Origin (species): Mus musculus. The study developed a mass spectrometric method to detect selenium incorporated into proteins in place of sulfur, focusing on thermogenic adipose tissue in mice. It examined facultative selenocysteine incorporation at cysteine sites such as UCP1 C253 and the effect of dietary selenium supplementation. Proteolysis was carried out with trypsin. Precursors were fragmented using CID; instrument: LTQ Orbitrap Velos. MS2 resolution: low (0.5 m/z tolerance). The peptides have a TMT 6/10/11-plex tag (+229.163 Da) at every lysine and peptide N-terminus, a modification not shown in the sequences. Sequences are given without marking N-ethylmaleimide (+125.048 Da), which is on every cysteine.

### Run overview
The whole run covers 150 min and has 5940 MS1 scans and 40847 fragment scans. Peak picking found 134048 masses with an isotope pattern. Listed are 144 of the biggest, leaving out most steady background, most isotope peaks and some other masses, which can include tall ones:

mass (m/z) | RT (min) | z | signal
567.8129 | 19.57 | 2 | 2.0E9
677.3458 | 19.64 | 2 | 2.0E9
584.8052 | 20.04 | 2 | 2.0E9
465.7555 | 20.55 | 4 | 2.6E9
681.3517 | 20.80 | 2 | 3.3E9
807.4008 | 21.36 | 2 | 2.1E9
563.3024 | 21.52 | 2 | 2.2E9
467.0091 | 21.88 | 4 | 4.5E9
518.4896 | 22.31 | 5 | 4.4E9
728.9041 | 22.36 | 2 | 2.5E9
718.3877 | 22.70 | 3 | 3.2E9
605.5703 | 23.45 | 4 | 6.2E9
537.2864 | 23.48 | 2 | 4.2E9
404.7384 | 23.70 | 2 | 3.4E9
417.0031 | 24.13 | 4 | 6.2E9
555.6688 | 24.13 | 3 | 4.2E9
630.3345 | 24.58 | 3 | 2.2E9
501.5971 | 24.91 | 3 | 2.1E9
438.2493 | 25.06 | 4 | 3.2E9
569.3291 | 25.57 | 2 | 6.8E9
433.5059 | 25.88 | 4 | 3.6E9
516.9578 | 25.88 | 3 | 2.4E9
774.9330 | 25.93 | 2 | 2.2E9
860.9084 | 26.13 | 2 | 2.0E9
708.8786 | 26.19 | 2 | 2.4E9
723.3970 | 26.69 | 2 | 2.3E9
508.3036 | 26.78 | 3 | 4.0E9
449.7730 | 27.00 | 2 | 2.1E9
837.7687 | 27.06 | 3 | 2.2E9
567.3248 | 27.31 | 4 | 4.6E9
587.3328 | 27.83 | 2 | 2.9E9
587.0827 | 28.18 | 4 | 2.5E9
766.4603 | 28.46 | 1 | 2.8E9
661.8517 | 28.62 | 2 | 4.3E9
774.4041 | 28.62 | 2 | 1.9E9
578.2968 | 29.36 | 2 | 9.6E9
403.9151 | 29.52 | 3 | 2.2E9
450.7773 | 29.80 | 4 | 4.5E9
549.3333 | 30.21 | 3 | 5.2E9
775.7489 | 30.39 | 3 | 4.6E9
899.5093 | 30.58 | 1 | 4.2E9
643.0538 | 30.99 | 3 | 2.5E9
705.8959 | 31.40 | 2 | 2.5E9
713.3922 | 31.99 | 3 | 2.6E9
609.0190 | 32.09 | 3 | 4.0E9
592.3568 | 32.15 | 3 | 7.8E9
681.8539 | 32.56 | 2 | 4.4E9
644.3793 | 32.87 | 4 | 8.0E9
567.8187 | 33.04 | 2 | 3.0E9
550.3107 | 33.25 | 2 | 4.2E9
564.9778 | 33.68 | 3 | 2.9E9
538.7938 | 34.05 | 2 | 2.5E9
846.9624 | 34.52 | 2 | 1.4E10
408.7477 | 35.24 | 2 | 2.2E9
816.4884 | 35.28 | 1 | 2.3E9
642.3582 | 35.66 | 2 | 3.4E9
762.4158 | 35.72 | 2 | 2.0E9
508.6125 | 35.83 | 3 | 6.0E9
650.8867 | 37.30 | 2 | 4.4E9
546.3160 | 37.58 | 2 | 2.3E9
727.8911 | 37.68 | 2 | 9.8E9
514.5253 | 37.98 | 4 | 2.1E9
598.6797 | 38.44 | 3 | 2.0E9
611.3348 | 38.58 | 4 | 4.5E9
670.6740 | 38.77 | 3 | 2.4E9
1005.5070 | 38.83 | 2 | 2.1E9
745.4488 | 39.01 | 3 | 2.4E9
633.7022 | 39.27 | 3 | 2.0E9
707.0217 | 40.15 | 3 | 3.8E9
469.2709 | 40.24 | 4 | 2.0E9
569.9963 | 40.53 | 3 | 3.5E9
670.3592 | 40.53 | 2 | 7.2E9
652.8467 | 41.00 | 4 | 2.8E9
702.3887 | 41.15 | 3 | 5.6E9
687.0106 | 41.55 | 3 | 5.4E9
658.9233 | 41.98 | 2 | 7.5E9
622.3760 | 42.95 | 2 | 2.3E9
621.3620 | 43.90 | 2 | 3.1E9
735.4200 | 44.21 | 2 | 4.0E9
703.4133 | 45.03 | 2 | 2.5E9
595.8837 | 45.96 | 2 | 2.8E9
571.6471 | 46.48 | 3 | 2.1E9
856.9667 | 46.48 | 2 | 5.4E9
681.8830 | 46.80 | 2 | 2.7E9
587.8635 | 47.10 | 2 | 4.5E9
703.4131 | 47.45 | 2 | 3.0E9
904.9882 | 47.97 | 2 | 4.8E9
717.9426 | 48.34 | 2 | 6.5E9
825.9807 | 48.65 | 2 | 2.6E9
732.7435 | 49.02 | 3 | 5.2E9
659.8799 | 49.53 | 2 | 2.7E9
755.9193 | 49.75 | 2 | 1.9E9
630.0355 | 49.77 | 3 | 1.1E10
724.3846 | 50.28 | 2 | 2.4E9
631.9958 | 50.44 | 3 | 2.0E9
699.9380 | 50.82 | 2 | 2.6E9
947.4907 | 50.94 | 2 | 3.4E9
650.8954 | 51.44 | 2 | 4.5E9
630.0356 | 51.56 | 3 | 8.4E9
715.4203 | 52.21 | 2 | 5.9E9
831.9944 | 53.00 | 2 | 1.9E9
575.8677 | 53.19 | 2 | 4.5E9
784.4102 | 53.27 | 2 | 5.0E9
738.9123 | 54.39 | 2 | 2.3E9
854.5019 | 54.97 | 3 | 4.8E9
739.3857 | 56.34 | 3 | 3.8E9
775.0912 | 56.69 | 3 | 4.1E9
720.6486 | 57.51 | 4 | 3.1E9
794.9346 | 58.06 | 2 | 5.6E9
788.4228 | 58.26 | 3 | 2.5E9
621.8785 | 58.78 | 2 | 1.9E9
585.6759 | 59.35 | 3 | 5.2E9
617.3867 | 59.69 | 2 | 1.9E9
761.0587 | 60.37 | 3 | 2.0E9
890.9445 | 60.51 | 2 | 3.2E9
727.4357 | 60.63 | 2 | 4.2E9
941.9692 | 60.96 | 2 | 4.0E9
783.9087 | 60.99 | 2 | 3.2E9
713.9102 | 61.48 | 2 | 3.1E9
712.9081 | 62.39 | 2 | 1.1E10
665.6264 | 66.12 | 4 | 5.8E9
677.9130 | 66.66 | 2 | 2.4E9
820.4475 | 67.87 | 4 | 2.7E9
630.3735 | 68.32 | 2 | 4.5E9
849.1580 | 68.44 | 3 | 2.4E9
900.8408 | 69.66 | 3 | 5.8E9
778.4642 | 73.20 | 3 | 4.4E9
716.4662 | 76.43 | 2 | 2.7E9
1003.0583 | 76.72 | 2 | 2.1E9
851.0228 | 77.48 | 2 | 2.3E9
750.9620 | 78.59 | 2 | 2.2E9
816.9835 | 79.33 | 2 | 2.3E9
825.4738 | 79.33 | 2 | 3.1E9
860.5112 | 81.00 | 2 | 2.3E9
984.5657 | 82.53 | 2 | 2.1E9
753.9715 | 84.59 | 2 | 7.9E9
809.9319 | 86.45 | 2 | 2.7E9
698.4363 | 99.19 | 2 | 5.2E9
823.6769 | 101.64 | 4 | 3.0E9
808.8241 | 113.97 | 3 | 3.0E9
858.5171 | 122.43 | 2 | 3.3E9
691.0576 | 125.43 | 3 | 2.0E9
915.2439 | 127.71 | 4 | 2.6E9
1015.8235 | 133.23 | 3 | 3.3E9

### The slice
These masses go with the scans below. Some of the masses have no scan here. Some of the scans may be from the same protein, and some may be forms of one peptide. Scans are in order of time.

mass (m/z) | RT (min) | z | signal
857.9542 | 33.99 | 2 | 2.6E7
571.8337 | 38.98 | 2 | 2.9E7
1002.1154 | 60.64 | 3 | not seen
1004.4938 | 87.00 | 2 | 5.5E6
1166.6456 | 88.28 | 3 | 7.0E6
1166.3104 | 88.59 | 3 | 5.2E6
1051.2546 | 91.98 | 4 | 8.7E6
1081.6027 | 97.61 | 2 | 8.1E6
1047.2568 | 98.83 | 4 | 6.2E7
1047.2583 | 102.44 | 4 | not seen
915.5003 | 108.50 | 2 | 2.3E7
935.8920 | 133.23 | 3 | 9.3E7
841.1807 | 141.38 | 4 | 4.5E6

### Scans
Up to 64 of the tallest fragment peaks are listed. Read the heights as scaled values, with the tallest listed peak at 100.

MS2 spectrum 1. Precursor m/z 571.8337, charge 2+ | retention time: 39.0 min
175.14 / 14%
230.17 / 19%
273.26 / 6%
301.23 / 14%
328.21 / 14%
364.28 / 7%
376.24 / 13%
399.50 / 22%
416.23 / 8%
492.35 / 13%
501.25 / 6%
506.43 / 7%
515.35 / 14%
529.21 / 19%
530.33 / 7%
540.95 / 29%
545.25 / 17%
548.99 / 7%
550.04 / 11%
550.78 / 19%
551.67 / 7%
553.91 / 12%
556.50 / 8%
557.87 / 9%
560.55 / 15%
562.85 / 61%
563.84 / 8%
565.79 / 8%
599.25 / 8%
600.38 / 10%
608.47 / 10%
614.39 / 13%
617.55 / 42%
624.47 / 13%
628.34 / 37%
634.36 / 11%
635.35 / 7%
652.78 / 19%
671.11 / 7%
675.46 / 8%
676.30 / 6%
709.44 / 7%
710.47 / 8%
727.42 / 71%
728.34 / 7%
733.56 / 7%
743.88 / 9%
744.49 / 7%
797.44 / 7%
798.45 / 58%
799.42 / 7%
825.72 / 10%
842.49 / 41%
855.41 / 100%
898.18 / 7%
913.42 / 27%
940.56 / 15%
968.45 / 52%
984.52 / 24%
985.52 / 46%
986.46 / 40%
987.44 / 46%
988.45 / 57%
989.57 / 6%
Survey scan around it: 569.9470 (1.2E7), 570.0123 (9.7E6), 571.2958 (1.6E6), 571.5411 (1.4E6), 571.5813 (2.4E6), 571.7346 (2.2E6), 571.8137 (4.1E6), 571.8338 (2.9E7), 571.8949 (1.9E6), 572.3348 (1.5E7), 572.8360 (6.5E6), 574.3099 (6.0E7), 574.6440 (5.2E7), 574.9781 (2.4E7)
Ranked matches:
#1 ACVVAGLR 99%
From: Prostamide/prostaglandin F synthase (Prxl2b, Q9DB60)
Annotated peaks:
ion	m/z
b6	855.41
b4	727.42
parent-H2O++	562.85
b5	798.45
b7	968.45
y7	842.49
b3	628.34
b2	529.21
a7	940.56
y1	175.14
y5	515.35
y3-NH3	328.21
b1	301.23
y6	614.39
a3	600.38
y4	416.23
b2 M+1	530.33
b5 M+1	799.42
b4 M+1	728.34
b4-H2O	709.44
a1	273.26
a2	501.25

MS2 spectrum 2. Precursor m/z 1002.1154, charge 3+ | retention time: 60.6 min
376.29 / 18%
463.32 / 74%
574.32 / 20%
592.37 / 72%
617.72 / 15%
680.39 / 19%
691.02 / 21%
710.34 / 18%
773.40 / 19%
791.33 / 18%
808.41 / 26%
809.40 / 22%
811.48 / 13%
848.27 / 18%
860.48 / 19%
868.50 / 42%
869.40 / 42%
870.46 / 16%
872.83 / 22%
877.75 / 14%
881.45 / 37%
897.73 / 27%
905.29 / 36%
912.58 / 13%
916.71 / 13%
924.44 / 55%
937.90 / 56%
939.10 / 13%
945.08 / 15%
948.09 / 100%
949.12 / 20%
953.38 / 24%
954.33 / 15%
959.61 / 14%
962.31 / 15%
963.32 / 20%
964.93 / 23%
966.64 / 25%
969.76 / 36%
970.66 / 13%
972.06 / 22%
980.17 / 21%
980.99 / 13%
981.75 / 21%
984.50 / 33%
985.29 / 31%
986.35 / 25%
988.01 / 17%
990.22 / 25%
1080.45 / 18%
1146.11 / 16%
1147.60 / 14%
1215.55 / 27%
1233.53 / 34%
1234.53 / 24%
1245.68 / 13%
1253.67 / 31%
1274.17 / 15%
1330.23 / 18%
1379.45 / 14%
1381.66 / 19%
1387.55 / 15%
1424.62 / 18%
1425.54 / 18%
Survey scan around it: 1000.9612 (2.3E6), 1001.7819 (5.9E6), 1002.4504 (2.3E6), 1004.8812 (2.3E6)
Ranked matches:
#1 SYAEQGTNCDEAFSFMGTHNLNGR isolated at M+1 60%
#2 SYAEQGTNCDEAFSFMGTHNLN(deam)GR 15%
#3 SYAEQGTNCDEAFSFMGTHN(deam)LNGR 5%
From: Receptor-type tyrosine-protein phosphatase mu (Ptprm, P28828), if the peptide is right
Annotated peaks for the leading candidate:
ion	m/z
y8	868.50
y11	1233.53
y11-H2O	1215.55
b5	808.41
b7	966.64
y11 M+1	1234.53
y12++	691.02
b4	680.39
b8	1080.45
b5-NH3 or y14++	791.33
y15++ or b6-NH3	848.27
y6	710.34
y16++	962.31
b18++	1147.60
y7	811.48

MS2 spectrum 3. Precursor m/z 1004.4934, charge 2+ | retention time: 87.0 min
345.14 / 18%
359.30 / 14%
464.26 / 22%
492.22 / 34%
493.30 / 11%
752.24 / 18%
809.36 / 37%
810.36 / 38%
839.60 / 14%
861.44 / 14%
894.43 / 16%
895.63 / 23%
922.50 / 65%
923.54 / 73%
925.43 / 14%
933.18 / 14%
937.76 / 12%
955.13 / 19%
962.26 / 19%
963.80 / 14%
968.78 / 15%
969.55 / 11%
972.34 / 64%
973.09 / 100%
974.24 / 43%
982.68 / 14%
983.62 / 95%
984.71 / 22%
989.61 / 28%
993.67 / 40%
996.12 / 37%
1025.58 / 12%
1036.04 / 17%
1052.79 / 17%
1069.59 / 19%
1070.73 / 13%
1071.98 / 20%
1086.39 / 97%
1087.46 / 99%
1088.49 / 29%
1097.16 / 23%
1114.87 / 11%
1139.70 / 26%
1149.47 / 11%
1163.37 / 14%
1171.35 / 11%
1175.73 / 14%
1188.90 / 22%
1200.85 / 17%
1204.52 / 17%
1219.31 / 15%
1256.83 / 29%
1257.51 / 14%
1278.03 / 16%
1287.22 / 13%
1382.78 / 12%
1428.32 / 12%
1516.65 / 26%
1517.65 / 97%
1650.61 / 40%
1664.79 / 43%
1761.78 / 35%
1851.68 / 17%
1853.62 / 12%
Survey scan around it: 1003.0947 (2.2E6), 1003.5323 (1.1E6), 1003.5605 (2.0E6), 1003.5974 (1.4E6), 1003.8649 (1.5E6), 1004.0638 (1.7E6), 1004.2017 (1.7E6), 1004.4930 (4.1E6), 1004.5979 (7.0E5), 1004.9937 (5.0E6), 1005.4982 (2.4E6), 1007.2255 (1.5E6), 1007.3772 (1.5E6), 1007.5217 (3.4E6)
Ranked matches:
#1 DFPYGIPECGTDALR 99%
From: Valine--tRNA ligase, mitochondrial (Vars2, Q3U2A8)
Annotated peaks:
ion	m/z
y9	1086.39
b6	922.50
b5	809.36
b2	492.22
y8	989.61
y13	1516.65
a2	464.26
b4	752.24
b1	345.14
a6	894.43
y3	359.30
b2 M+1	493.30

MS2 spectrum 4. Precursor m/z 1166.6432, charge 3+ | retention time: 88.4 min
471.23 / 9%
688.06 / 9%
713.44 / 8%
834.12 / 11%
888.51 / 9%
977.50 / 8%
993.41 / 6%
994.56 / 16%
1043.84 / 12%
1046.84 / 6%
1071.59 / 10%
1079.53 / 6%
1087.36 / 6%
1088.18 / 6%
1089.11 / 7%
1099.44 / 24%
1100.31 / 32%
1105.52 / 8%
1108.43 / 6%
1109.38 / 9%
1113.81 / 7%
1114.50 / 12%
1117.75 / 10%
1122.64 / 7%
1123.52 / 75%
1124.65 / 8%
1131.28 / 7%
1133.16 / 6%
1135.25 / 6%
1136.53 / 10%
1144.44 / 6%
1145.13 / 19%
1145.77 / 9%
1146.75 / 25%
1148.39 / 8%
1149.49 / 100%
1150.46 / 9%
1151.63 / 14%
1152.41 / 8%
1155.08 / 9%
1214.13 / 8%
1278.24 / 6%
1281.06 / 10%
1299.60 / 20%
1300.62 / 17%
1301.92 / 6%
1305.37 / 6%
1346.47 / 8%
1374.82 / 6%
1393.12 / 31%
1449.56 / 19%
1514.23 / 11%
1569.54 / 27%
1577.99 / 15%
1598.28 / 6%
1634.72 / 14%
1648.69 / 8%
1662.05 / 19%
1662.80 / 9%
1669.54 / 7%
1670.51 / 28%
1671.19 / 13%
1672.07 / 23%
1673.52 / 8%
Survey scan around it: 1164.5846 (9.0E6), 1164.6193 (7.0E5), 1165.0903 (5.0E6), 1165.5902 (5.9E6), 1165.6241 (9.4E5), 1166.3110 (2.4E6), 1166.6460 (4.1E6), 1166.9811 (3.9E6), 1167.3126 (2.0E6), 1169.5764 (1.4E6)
Ranked matches:
#1 IQEITEQLDITTSEYEKEKLNER isolated at M+1 70%
From: 60 kDa heat shock protein, mitochondrial (Hspd1, P63038), if the peptide is right
Annotated peaks:
ion	m/z
y19++	1393.12
y14++	1099.44
b9	1299.60
b22++	1662.05
y20++	1449.56
b9 M+1	1300.62
y22++	1577.99
y21++	1514.23
y9++	834.12
b7	1071.59
b2	471.23
y7++	688.06
y5	888.51
y16++	1214.13
b4	713.44
y7	1374.82
b18++	1305.37
b22+++	1108.43

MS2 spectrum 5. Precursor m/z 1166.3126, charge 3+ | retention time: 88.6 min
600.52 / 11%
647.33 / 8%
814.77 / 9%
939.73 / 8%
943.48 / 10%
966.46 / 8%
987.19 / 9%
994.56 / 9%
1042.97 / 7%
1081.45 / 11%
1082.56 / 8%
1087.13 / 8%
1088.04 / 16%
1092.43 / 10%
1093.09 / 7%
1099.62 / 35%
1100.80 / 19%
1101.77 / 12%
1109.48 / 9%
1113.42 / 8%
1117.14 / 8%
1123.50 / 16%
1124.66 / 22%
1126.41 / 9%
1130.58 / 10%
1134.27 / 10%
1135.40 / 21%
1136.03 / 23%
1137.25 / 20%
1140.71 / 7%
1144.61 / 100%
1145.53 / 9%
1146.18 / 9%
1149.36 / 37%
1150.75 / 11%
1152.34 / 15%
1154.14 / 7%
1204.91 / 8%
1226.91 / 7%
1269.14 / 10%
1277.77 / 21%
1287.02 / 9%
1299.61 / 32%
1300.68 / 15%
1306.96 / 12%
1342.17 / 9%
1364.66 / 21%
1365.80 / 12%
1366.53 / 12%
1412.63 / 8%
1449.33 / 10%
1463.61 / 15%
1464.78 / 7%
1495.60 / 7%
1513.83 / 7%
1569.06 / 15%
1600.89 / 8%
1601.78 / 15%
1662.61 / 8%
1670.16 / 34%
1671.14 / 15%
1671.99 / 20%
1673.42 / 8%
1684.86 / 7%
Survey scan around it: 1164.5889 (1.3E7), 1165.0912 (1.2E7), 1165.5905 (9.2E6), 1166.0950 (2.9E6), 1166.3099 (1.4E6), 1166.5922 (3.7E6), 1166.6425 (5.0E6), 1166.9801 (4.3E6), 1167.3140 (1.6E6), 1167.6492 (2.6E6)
Ranked matches:
#1 IQEITEQLDITTSEYEKEKLNER 90%
From: 60 kDa heat shock protein, mitochondrial (Hspd1, P63038)
Annotated peaks:
ion	m/z
y14++	1099.62
b9	1299.61
y17++	1277.77
y22-H2O++	1569.06
b9 M+1	1300.68
b3	600.52
y20++	1449.33
b6	943.48
y18++	1342.17
b10	1412.63
b13-NH3	1684.86
y13++	1042.97

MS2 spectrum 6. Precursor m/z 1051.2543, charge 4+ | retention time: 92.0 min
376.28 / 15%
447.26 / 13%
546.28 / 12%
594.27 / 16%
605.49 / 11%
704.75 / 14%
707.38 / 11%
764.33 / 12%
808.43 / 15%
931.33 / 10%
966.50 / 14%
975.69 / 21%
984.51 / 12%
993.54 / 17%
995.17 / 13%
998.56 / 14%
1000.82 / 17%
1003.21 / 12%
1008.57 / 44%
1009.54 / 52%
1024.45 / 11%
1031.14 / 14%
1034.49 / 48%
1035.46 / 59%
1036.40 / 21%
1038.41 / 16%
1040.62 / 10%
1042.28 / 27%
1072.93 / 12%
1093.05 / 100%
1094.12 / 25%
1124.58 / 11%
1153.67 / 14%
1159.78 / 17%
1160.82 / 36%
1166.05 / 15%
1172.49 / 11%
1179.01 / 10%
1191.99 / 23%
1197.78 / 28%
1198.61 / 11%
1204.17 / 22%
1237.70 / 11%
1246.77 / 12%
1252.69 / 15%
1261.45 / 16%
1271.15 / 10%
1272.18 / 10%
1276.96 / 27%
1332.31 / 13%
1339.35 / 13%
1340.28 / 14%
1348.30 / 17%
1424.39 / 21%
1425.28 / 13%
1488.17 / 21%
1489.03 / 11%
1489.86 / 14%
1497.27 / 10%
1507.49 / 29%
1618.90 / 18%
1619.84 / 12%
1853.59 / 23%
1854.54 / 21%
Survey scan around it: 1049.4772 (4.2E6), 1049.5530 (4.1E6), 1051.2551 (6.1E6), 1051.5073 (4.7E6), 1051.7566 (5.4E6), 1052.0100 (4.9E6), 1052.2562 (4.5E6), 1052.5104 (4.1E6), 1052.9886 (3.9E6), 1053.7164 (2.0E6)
Ranked matches:
#1 CWSSDTYNPVPGVMHGVPSSNNYQGGFGTTLM(ox)AK 90%
From: 3-hydroxyisobutyrate dehydrogenase, mitochondrial (Hibadh, Q99L13)
Annotated peaks:
ion	m/z
b17++	1093.05
y17++	1009.54
b6	1034.49
b23++	1424.39
b24++	1488.17
b27++	1618.90
y24++	1348.30
y3	594.27
y1	376.28
y5	808.43
y9-NH3	1153.67
y7	966.50
y24-H2O++	1339.35
y2	447.26
y4	707.38
y22++	1271.15

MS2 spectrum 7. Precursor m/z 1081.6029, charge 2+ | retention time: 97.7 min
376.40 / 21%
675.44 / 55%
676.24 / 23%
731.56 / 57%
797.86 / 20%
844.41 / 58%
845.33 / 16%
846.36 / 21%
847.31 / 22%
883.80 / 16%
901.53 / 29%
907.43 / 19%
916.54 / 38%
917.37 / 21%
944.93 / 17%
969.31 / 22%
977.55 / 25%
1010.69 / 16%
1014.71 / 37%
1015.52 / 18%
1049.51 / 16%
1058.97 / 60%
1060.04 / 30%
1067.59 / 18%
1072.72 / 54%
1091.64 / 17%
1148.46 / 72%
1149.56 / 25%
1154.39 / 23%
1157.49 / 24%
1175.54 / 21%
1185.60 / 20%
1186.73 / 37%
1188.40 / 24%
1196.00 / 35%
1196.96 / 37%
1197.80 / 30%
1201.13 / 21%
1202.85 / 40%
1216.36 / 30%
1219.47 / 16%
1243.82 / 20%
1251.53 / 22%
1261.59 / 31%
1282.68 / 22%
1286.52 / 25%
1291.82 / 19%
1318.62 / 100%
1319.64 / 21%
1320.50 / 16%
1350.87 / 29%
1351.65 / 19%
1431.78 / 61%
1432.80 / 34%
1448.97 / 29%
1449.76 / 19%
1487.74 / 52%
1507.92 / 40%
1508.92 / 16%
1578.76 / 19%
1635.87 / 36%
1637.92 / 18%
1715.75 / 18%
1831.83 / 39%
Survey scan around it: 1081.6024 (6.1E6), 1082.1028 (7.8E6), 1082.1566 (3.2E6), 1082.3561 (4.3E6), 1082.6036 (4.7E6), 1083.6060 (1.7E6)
Ranked matches:
#1 TPVGFIGLGNMGNPMAK 99%
From: 3-hydroxyisobutyrate dehydrogenase, mitochondrial (Hibadh, Q99L13)
Annotated peaks:
ion	m/z
y11	1318.62
y9	1148.46
y12	1431.78
b6	844.41
b5	731.56
y4	675.44
parent-H2O++	1072.72
b13	1487.74
y16	1831.83
y16++	916.54
b8	1014.71
y14	1635.87
y12 M+1	1432.80
y10	1261.59
b7	901.53
y7	977.55
y9 M+1	1149.56
y11 M+1	1319.64
y1	376.40
y6	846.36
b10	1185.60
y13	1578.76
b8 M+1	1015.52
b15	1715.75
y8	1091.64
b6 M+1	845.33

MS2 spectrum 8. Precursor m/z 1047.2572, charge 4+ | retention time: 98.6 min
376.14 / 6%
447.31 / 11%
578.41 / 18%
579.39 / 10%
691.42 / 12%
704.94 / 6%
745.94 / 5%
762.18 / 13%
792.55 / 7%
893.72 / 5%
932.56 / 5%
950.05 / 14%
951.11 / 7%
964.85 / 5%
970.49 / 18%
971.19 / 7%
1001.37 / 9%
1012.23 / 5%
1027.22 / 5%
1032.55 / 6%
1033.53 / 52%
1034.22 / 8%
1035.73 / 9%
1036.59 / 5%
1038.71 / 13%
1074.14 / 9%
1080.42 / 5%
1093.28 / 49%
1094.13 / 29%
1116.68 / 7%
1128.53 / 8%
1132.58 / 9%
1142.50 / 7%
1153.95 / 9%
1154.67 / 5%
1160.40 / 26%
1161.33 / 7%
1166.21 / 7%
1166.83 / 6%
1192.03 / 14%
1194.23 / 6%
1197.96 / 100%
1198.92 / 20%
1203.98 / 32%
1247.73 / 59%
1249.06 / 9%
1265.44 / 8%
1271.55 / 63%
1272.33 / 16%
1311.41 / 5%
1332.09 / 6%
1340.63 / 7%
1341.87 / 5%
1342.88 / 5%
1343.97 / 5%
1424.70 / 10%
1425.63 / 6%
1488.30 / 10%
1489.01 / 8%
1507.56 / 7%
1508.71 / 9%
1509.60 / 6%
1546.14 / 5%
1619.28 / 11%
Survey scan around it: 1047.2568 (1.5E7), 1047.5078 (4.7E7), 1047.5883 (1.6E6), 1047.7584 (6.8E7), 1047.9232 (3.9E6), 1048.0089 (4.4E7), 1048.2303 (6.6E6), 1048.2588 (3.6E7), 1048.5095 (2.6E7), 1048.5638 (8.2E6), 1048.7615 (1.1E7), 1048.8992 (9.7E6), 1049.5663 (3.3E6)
Relative to scan 6, the neutral mass is about 15.99 Da lighter. The peaks in common include scan 6's b6, b17++, b24++, y1 and y2. Moved by the same mass, divided by the ion's charge: that scan's y3 to 578.41, y4 to 691.42, y5 to 792.55, y17++ to 1001.37.
Ranked matches:
#1 CWSSDTYNPVPGVMHGVPSSNNYQGGFGTTLMAK 90%
From: 3-hydroxyisobutyrate dehydrogenase, mitochondrial (Hibadh, Q99L13)
Annotated peaks:
ion	m/z
b17++	1093.28
y3	578.41
y4	691.42
y2	447.31
b24++	1488.30
b18-H2O++	1132.58
y17++	1001.37
b6	1034.22
y5	792.55
y1	376.14
y9	1154.67
b8	1311.41
y7-H2O	932.56

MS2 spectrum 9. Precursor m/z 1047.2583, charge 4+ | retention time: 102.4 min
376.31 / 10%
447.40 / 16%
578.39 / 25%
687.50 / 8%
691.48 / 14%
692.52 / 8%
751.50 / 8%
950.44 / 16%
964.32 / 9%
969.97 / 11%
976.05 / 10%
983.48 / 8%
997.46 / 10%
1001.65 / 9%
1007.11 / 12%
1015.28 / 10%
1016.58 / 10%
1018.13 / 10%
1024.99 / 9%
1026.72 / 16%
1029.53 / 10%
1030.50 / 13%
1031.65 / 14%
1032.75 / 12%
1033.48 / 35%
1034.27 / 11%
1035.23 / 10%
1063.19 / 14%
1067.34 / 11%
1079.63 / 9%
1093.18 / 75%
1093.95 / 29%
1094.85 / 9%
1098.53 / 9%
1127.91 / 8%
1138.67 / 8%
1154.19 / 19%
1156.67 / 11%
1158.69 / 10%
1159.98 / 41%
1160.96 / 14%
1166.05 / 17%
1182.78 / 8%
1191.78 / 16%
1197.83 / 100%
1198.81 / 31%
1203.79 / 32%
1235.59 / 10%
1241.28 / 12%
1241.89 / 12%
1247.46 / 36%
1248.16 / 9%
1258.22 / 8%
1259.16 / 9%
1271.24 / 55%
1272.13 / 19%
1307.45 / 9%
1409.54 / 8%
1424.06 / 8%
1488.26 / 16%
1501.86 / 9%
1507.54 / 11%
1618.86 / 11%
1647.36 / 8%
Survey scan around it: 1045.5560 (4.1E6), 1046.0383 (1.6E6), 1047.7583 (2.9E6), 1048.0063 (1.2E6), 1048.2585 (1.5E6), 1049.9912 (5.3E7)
Same precursor as scan 8, but 4 min later. Shared peaks include that scan's b17++, b24++, y1, y2, y3, y4 and y17++.
Ranked matches:
#1 CWSSDTYNPVPGVMHGVPSSNNYQGGFGTTLMAK 90%
From: 3-hydroxyisobutyrate dehydrogenase, mitochondrial (Hibadh, Q99L13)
Annotated peaks:
ion	m/z
b7	1197.83
b17++	1093.18
b7 M+1	1198.81
y3	578.39
b24++	1488.26
y7	950.44
y2	447.40
y4	691.48
b10 or b25-H2O++	1507.54
y27+++	997.46
b15++	1015.28
y1	376.31
y19++ or y8-H2O	1079.63
y17++	1001.65
b23++	1424.06
b28++	1647.36

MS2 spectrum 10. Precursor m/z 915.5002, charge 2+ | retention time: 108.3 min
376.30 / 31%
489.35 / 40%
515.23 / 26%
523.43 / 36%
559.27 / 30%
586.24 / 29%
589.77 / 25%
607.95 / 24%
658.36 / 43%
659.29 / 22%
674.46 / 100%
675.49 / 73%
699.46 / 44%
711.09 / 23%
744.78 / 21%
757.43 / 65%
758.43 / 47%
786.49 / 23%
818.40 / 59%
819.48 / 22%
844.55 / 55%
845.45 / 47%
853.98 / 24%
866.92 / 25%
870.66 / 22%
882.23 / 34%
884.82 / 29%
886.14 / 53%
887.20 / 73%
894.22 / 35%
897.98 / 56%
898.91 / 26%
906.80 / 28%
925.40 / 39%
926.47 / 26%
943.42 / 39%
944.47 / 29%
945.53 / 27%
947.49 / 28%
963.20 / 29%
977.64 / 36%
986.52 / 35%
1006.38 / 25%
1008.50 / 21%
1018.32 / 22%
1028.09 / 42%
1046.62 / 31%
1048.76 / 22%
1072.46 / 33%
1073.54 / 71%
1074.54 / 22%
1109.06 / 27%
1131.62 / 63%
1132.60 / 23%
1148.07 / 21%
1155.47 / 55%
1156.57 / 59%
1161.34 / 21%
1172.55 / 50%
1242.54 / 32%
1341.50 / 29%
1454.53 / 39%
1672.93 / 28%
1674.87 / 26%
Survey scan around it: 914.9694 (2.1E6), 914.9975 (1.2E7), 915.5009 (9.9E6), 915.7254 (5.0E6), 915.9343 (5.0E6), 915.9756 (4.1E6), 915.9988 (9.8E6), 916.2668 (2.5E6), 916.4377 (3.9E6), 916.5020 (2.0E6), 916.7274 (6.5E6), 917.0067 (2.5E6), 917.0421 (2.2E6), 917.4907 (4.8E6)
Ranked matches:
#1 CTVVSVPDSLLWR isolated at M+1 99%
From: BTB/POZ domain-containing protein KCTD12 (Kctd12, Q6WVG3)
Annotated peaks:
ion	m/z
y5	674.46
b4	757.43
b5	844.55
b8	1155.47
b3	658.36
b6	943.42
y9	1072.46
b9	1242.54
b2	559.27
b6 M+1	944.47
y10++	586.24
b3 M+1	659.29

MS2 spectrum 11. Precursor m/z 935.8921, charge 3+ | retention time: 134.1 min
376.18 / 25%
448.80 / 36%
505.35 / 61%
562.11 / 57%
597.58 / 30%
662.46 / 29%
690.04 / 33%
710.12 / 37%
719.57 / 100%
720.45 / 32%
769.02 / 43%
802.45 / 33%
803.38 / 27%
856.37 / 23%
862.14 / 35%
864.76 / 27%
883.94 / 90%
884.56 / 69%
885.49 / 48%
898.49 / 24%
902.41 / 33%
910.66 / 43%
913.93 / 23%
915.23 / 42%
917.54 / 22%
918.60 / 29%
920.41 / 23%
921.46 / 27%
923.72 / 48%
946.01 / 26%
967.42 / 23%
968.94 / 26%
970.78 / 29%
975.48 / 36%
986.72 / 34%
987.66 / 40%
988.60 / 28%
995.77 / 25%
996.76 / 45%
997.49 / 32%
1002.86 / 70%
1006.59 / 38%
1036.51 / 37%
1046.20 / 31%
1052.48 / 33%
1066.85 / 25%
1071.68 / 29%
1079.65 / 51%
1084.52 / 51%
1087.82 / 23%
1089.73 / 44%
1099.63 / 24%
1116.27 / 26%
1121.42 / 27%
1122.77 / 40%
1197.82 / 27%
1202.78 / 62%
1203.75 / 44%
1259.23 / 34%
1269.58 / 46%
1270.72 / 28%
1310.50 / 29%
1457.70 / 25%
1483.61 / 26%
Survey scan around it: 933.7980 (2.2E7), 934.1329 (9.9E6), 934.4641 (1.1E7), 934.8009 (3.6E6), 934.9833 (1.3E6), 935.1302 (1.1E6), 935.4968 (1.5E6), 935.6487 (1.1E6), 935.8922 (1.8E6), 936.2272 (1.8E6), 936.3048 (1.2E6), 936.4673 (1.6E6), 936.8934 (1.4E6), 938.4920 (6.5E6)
Ranked matches:
#1 KPLVIIAEDVD(-h2o)GEALSTLVLNR 50%
#2 KPLVIIAEDVDGE(-h2o)ALSTLVLNR 40%
Localization is not certain.
From: 60 kDa heat shock protein, mitochondrial (Hspd1, P63038)
Annotated peaks for the leading candidate:
ion	m/z
b9++	719.57
b15++	1002.86
b19++	1202.78
b5++	505.35
b6++	562.11
y12	1269.58
b10++	769.02
b13++	910.66
b6	1122.77
b4++	448.80
y9	986.72
b20++	1259.23
y7	802.45
b16++	1046.20
b7++	597.58
y12 M+1	1270.72
b14++	946.01
y14	1483.61
y8-NH3	898.49
b17-H2O++	1087.82

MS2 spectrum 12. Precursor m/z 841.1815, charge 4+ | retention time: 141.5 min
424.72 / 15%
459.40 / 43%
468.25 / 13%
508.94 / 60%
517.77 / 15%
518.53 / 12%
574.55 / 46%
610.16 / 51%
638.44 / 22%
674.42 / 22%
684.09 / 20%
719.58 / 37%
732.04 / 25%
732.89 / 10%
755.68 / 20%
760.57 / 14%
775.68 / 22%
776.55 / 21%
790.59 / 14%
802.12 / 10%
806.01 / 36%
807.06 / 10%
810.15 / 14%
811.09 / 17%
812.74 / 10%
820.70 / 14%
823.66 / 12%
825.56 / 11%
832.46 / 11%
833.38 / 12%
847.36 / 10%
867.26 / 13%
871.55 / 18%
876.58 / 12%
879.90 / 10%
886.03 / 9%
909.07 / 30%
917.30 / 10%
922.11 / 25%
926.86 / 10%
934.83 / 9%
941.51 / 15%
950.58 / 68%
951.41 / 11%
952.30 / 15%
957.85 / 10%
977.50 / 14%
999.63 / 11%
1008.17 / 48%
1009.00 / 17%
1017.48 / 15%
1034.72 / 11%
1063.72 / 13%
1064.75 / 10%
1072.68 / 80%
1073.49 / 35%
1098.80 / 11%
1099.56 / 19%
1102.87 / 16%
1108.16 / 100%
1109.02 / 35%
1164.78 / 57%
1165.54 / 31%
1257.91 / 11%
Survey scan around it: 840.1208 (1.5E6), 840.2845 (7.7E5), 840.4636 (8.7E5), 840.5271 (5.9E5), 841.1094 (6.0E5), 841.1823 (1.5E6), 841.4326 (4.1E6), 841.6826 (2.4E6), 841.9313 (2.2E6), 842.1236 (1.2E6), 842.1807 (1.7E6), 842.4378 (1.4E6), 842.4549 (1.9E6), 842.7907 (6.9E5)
Ranked matches:
#1 HGLTPLSVIAEDGTMTSLCGDWLQGLHR 99%
From: Valine--tRNA ligase, mitochondrial (Vars2, Q3U2A8)
Annotated peaks:
ion	m/z
y19++	1108.16
y18++	1072.68
y16++	950.58
y20++	1164.78
y5	610.16
y17++	1008.17
b9++	574.55
y13++	806.01
y7 or y24+++	909.07
y15++	922.11
b12++	732.04
b4	638.44
b11++	674.42
y14++	871.55
b14++	811.09
b6++	424.72
b8++	517.77
b13++	760.57
b7++	468.25
b15++ or y23+++	876.58
y22++	1257.91
b16++	926.86

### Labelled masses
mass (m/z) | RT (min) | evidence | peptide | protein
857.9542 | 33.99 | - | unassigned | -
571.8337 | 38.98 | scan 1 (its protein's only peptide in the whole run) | ACVVAGLR | Prxl2b (rests on one peptide)
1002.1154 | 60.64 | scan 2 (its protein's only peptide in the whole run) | SYAEQGTNCDEAFSFMGTHNLNGR isolated at M+1 (uncertain) | Ptprm, if the peptide is right (rests on one peptide)
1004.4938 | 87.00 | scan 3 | DFPYGIPECGTDALR | Vars2
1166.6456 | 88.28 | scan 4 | IQEITEQLDITTSEYEKEKLNER isolated at M+1 (uncertain) | Hspd1, if the peptide is right
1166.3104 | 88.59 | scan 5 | IQEITEQLDITTSEYEKEKLNER | Hspd1
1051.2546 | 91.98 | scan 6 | CWSSDTYNPVPGVMHGVPSSNNYQGGFGTTLM(ox)AK | Hibadh
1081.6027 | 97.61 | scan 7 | TPVGFIGLGNMGNPMAK | Hibadh
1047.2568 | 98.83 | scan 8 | CWSSDTYNPVPGVMHGVPSSNNYQGGFGTTLMAK | Hibadh
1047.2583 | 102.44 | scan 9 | CWSSDTYNPVPGVMHGVPSSNNYQGGFGTTLMAK | Hibadh
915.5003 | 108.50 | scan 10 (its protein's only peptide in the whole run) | CTVVSVPDSLLWR isolated at M+1 | Kctd12 (rests on one peptide)
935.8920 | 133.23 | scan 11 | KPLVIIAEDVD(-h2o)GEALSTLVLNR (site uncertain) | Hspd1
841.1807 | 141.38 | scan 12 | HGLTPLSVIAEDGTMTSLCGDWLQGLHR | Vars2

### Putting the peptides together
- Scans 3 and 12: 2 peptides of Valine--tRNA ligase, mitochondrial (Vars2, Q3U2A8). These scans cover residues 408-435 and 706-720 of its 1060 residues.
- Scans 5 and 11: 2 peptides of 60 kDa heat shock protein, mitochondrial (Hspd1, P63038). These scans cover residues 269-290 and 371-393 of its 573 residues. Scan 4 may belong here too.
- Scans 6, 7, 8 and 9: 2 peptides of 3-hydroxyisobutyrate dehydrogenase, mitochondrial (Hibadh, Q99L13). These scans cover residues 39-55 and 250-283 of its 335 residues.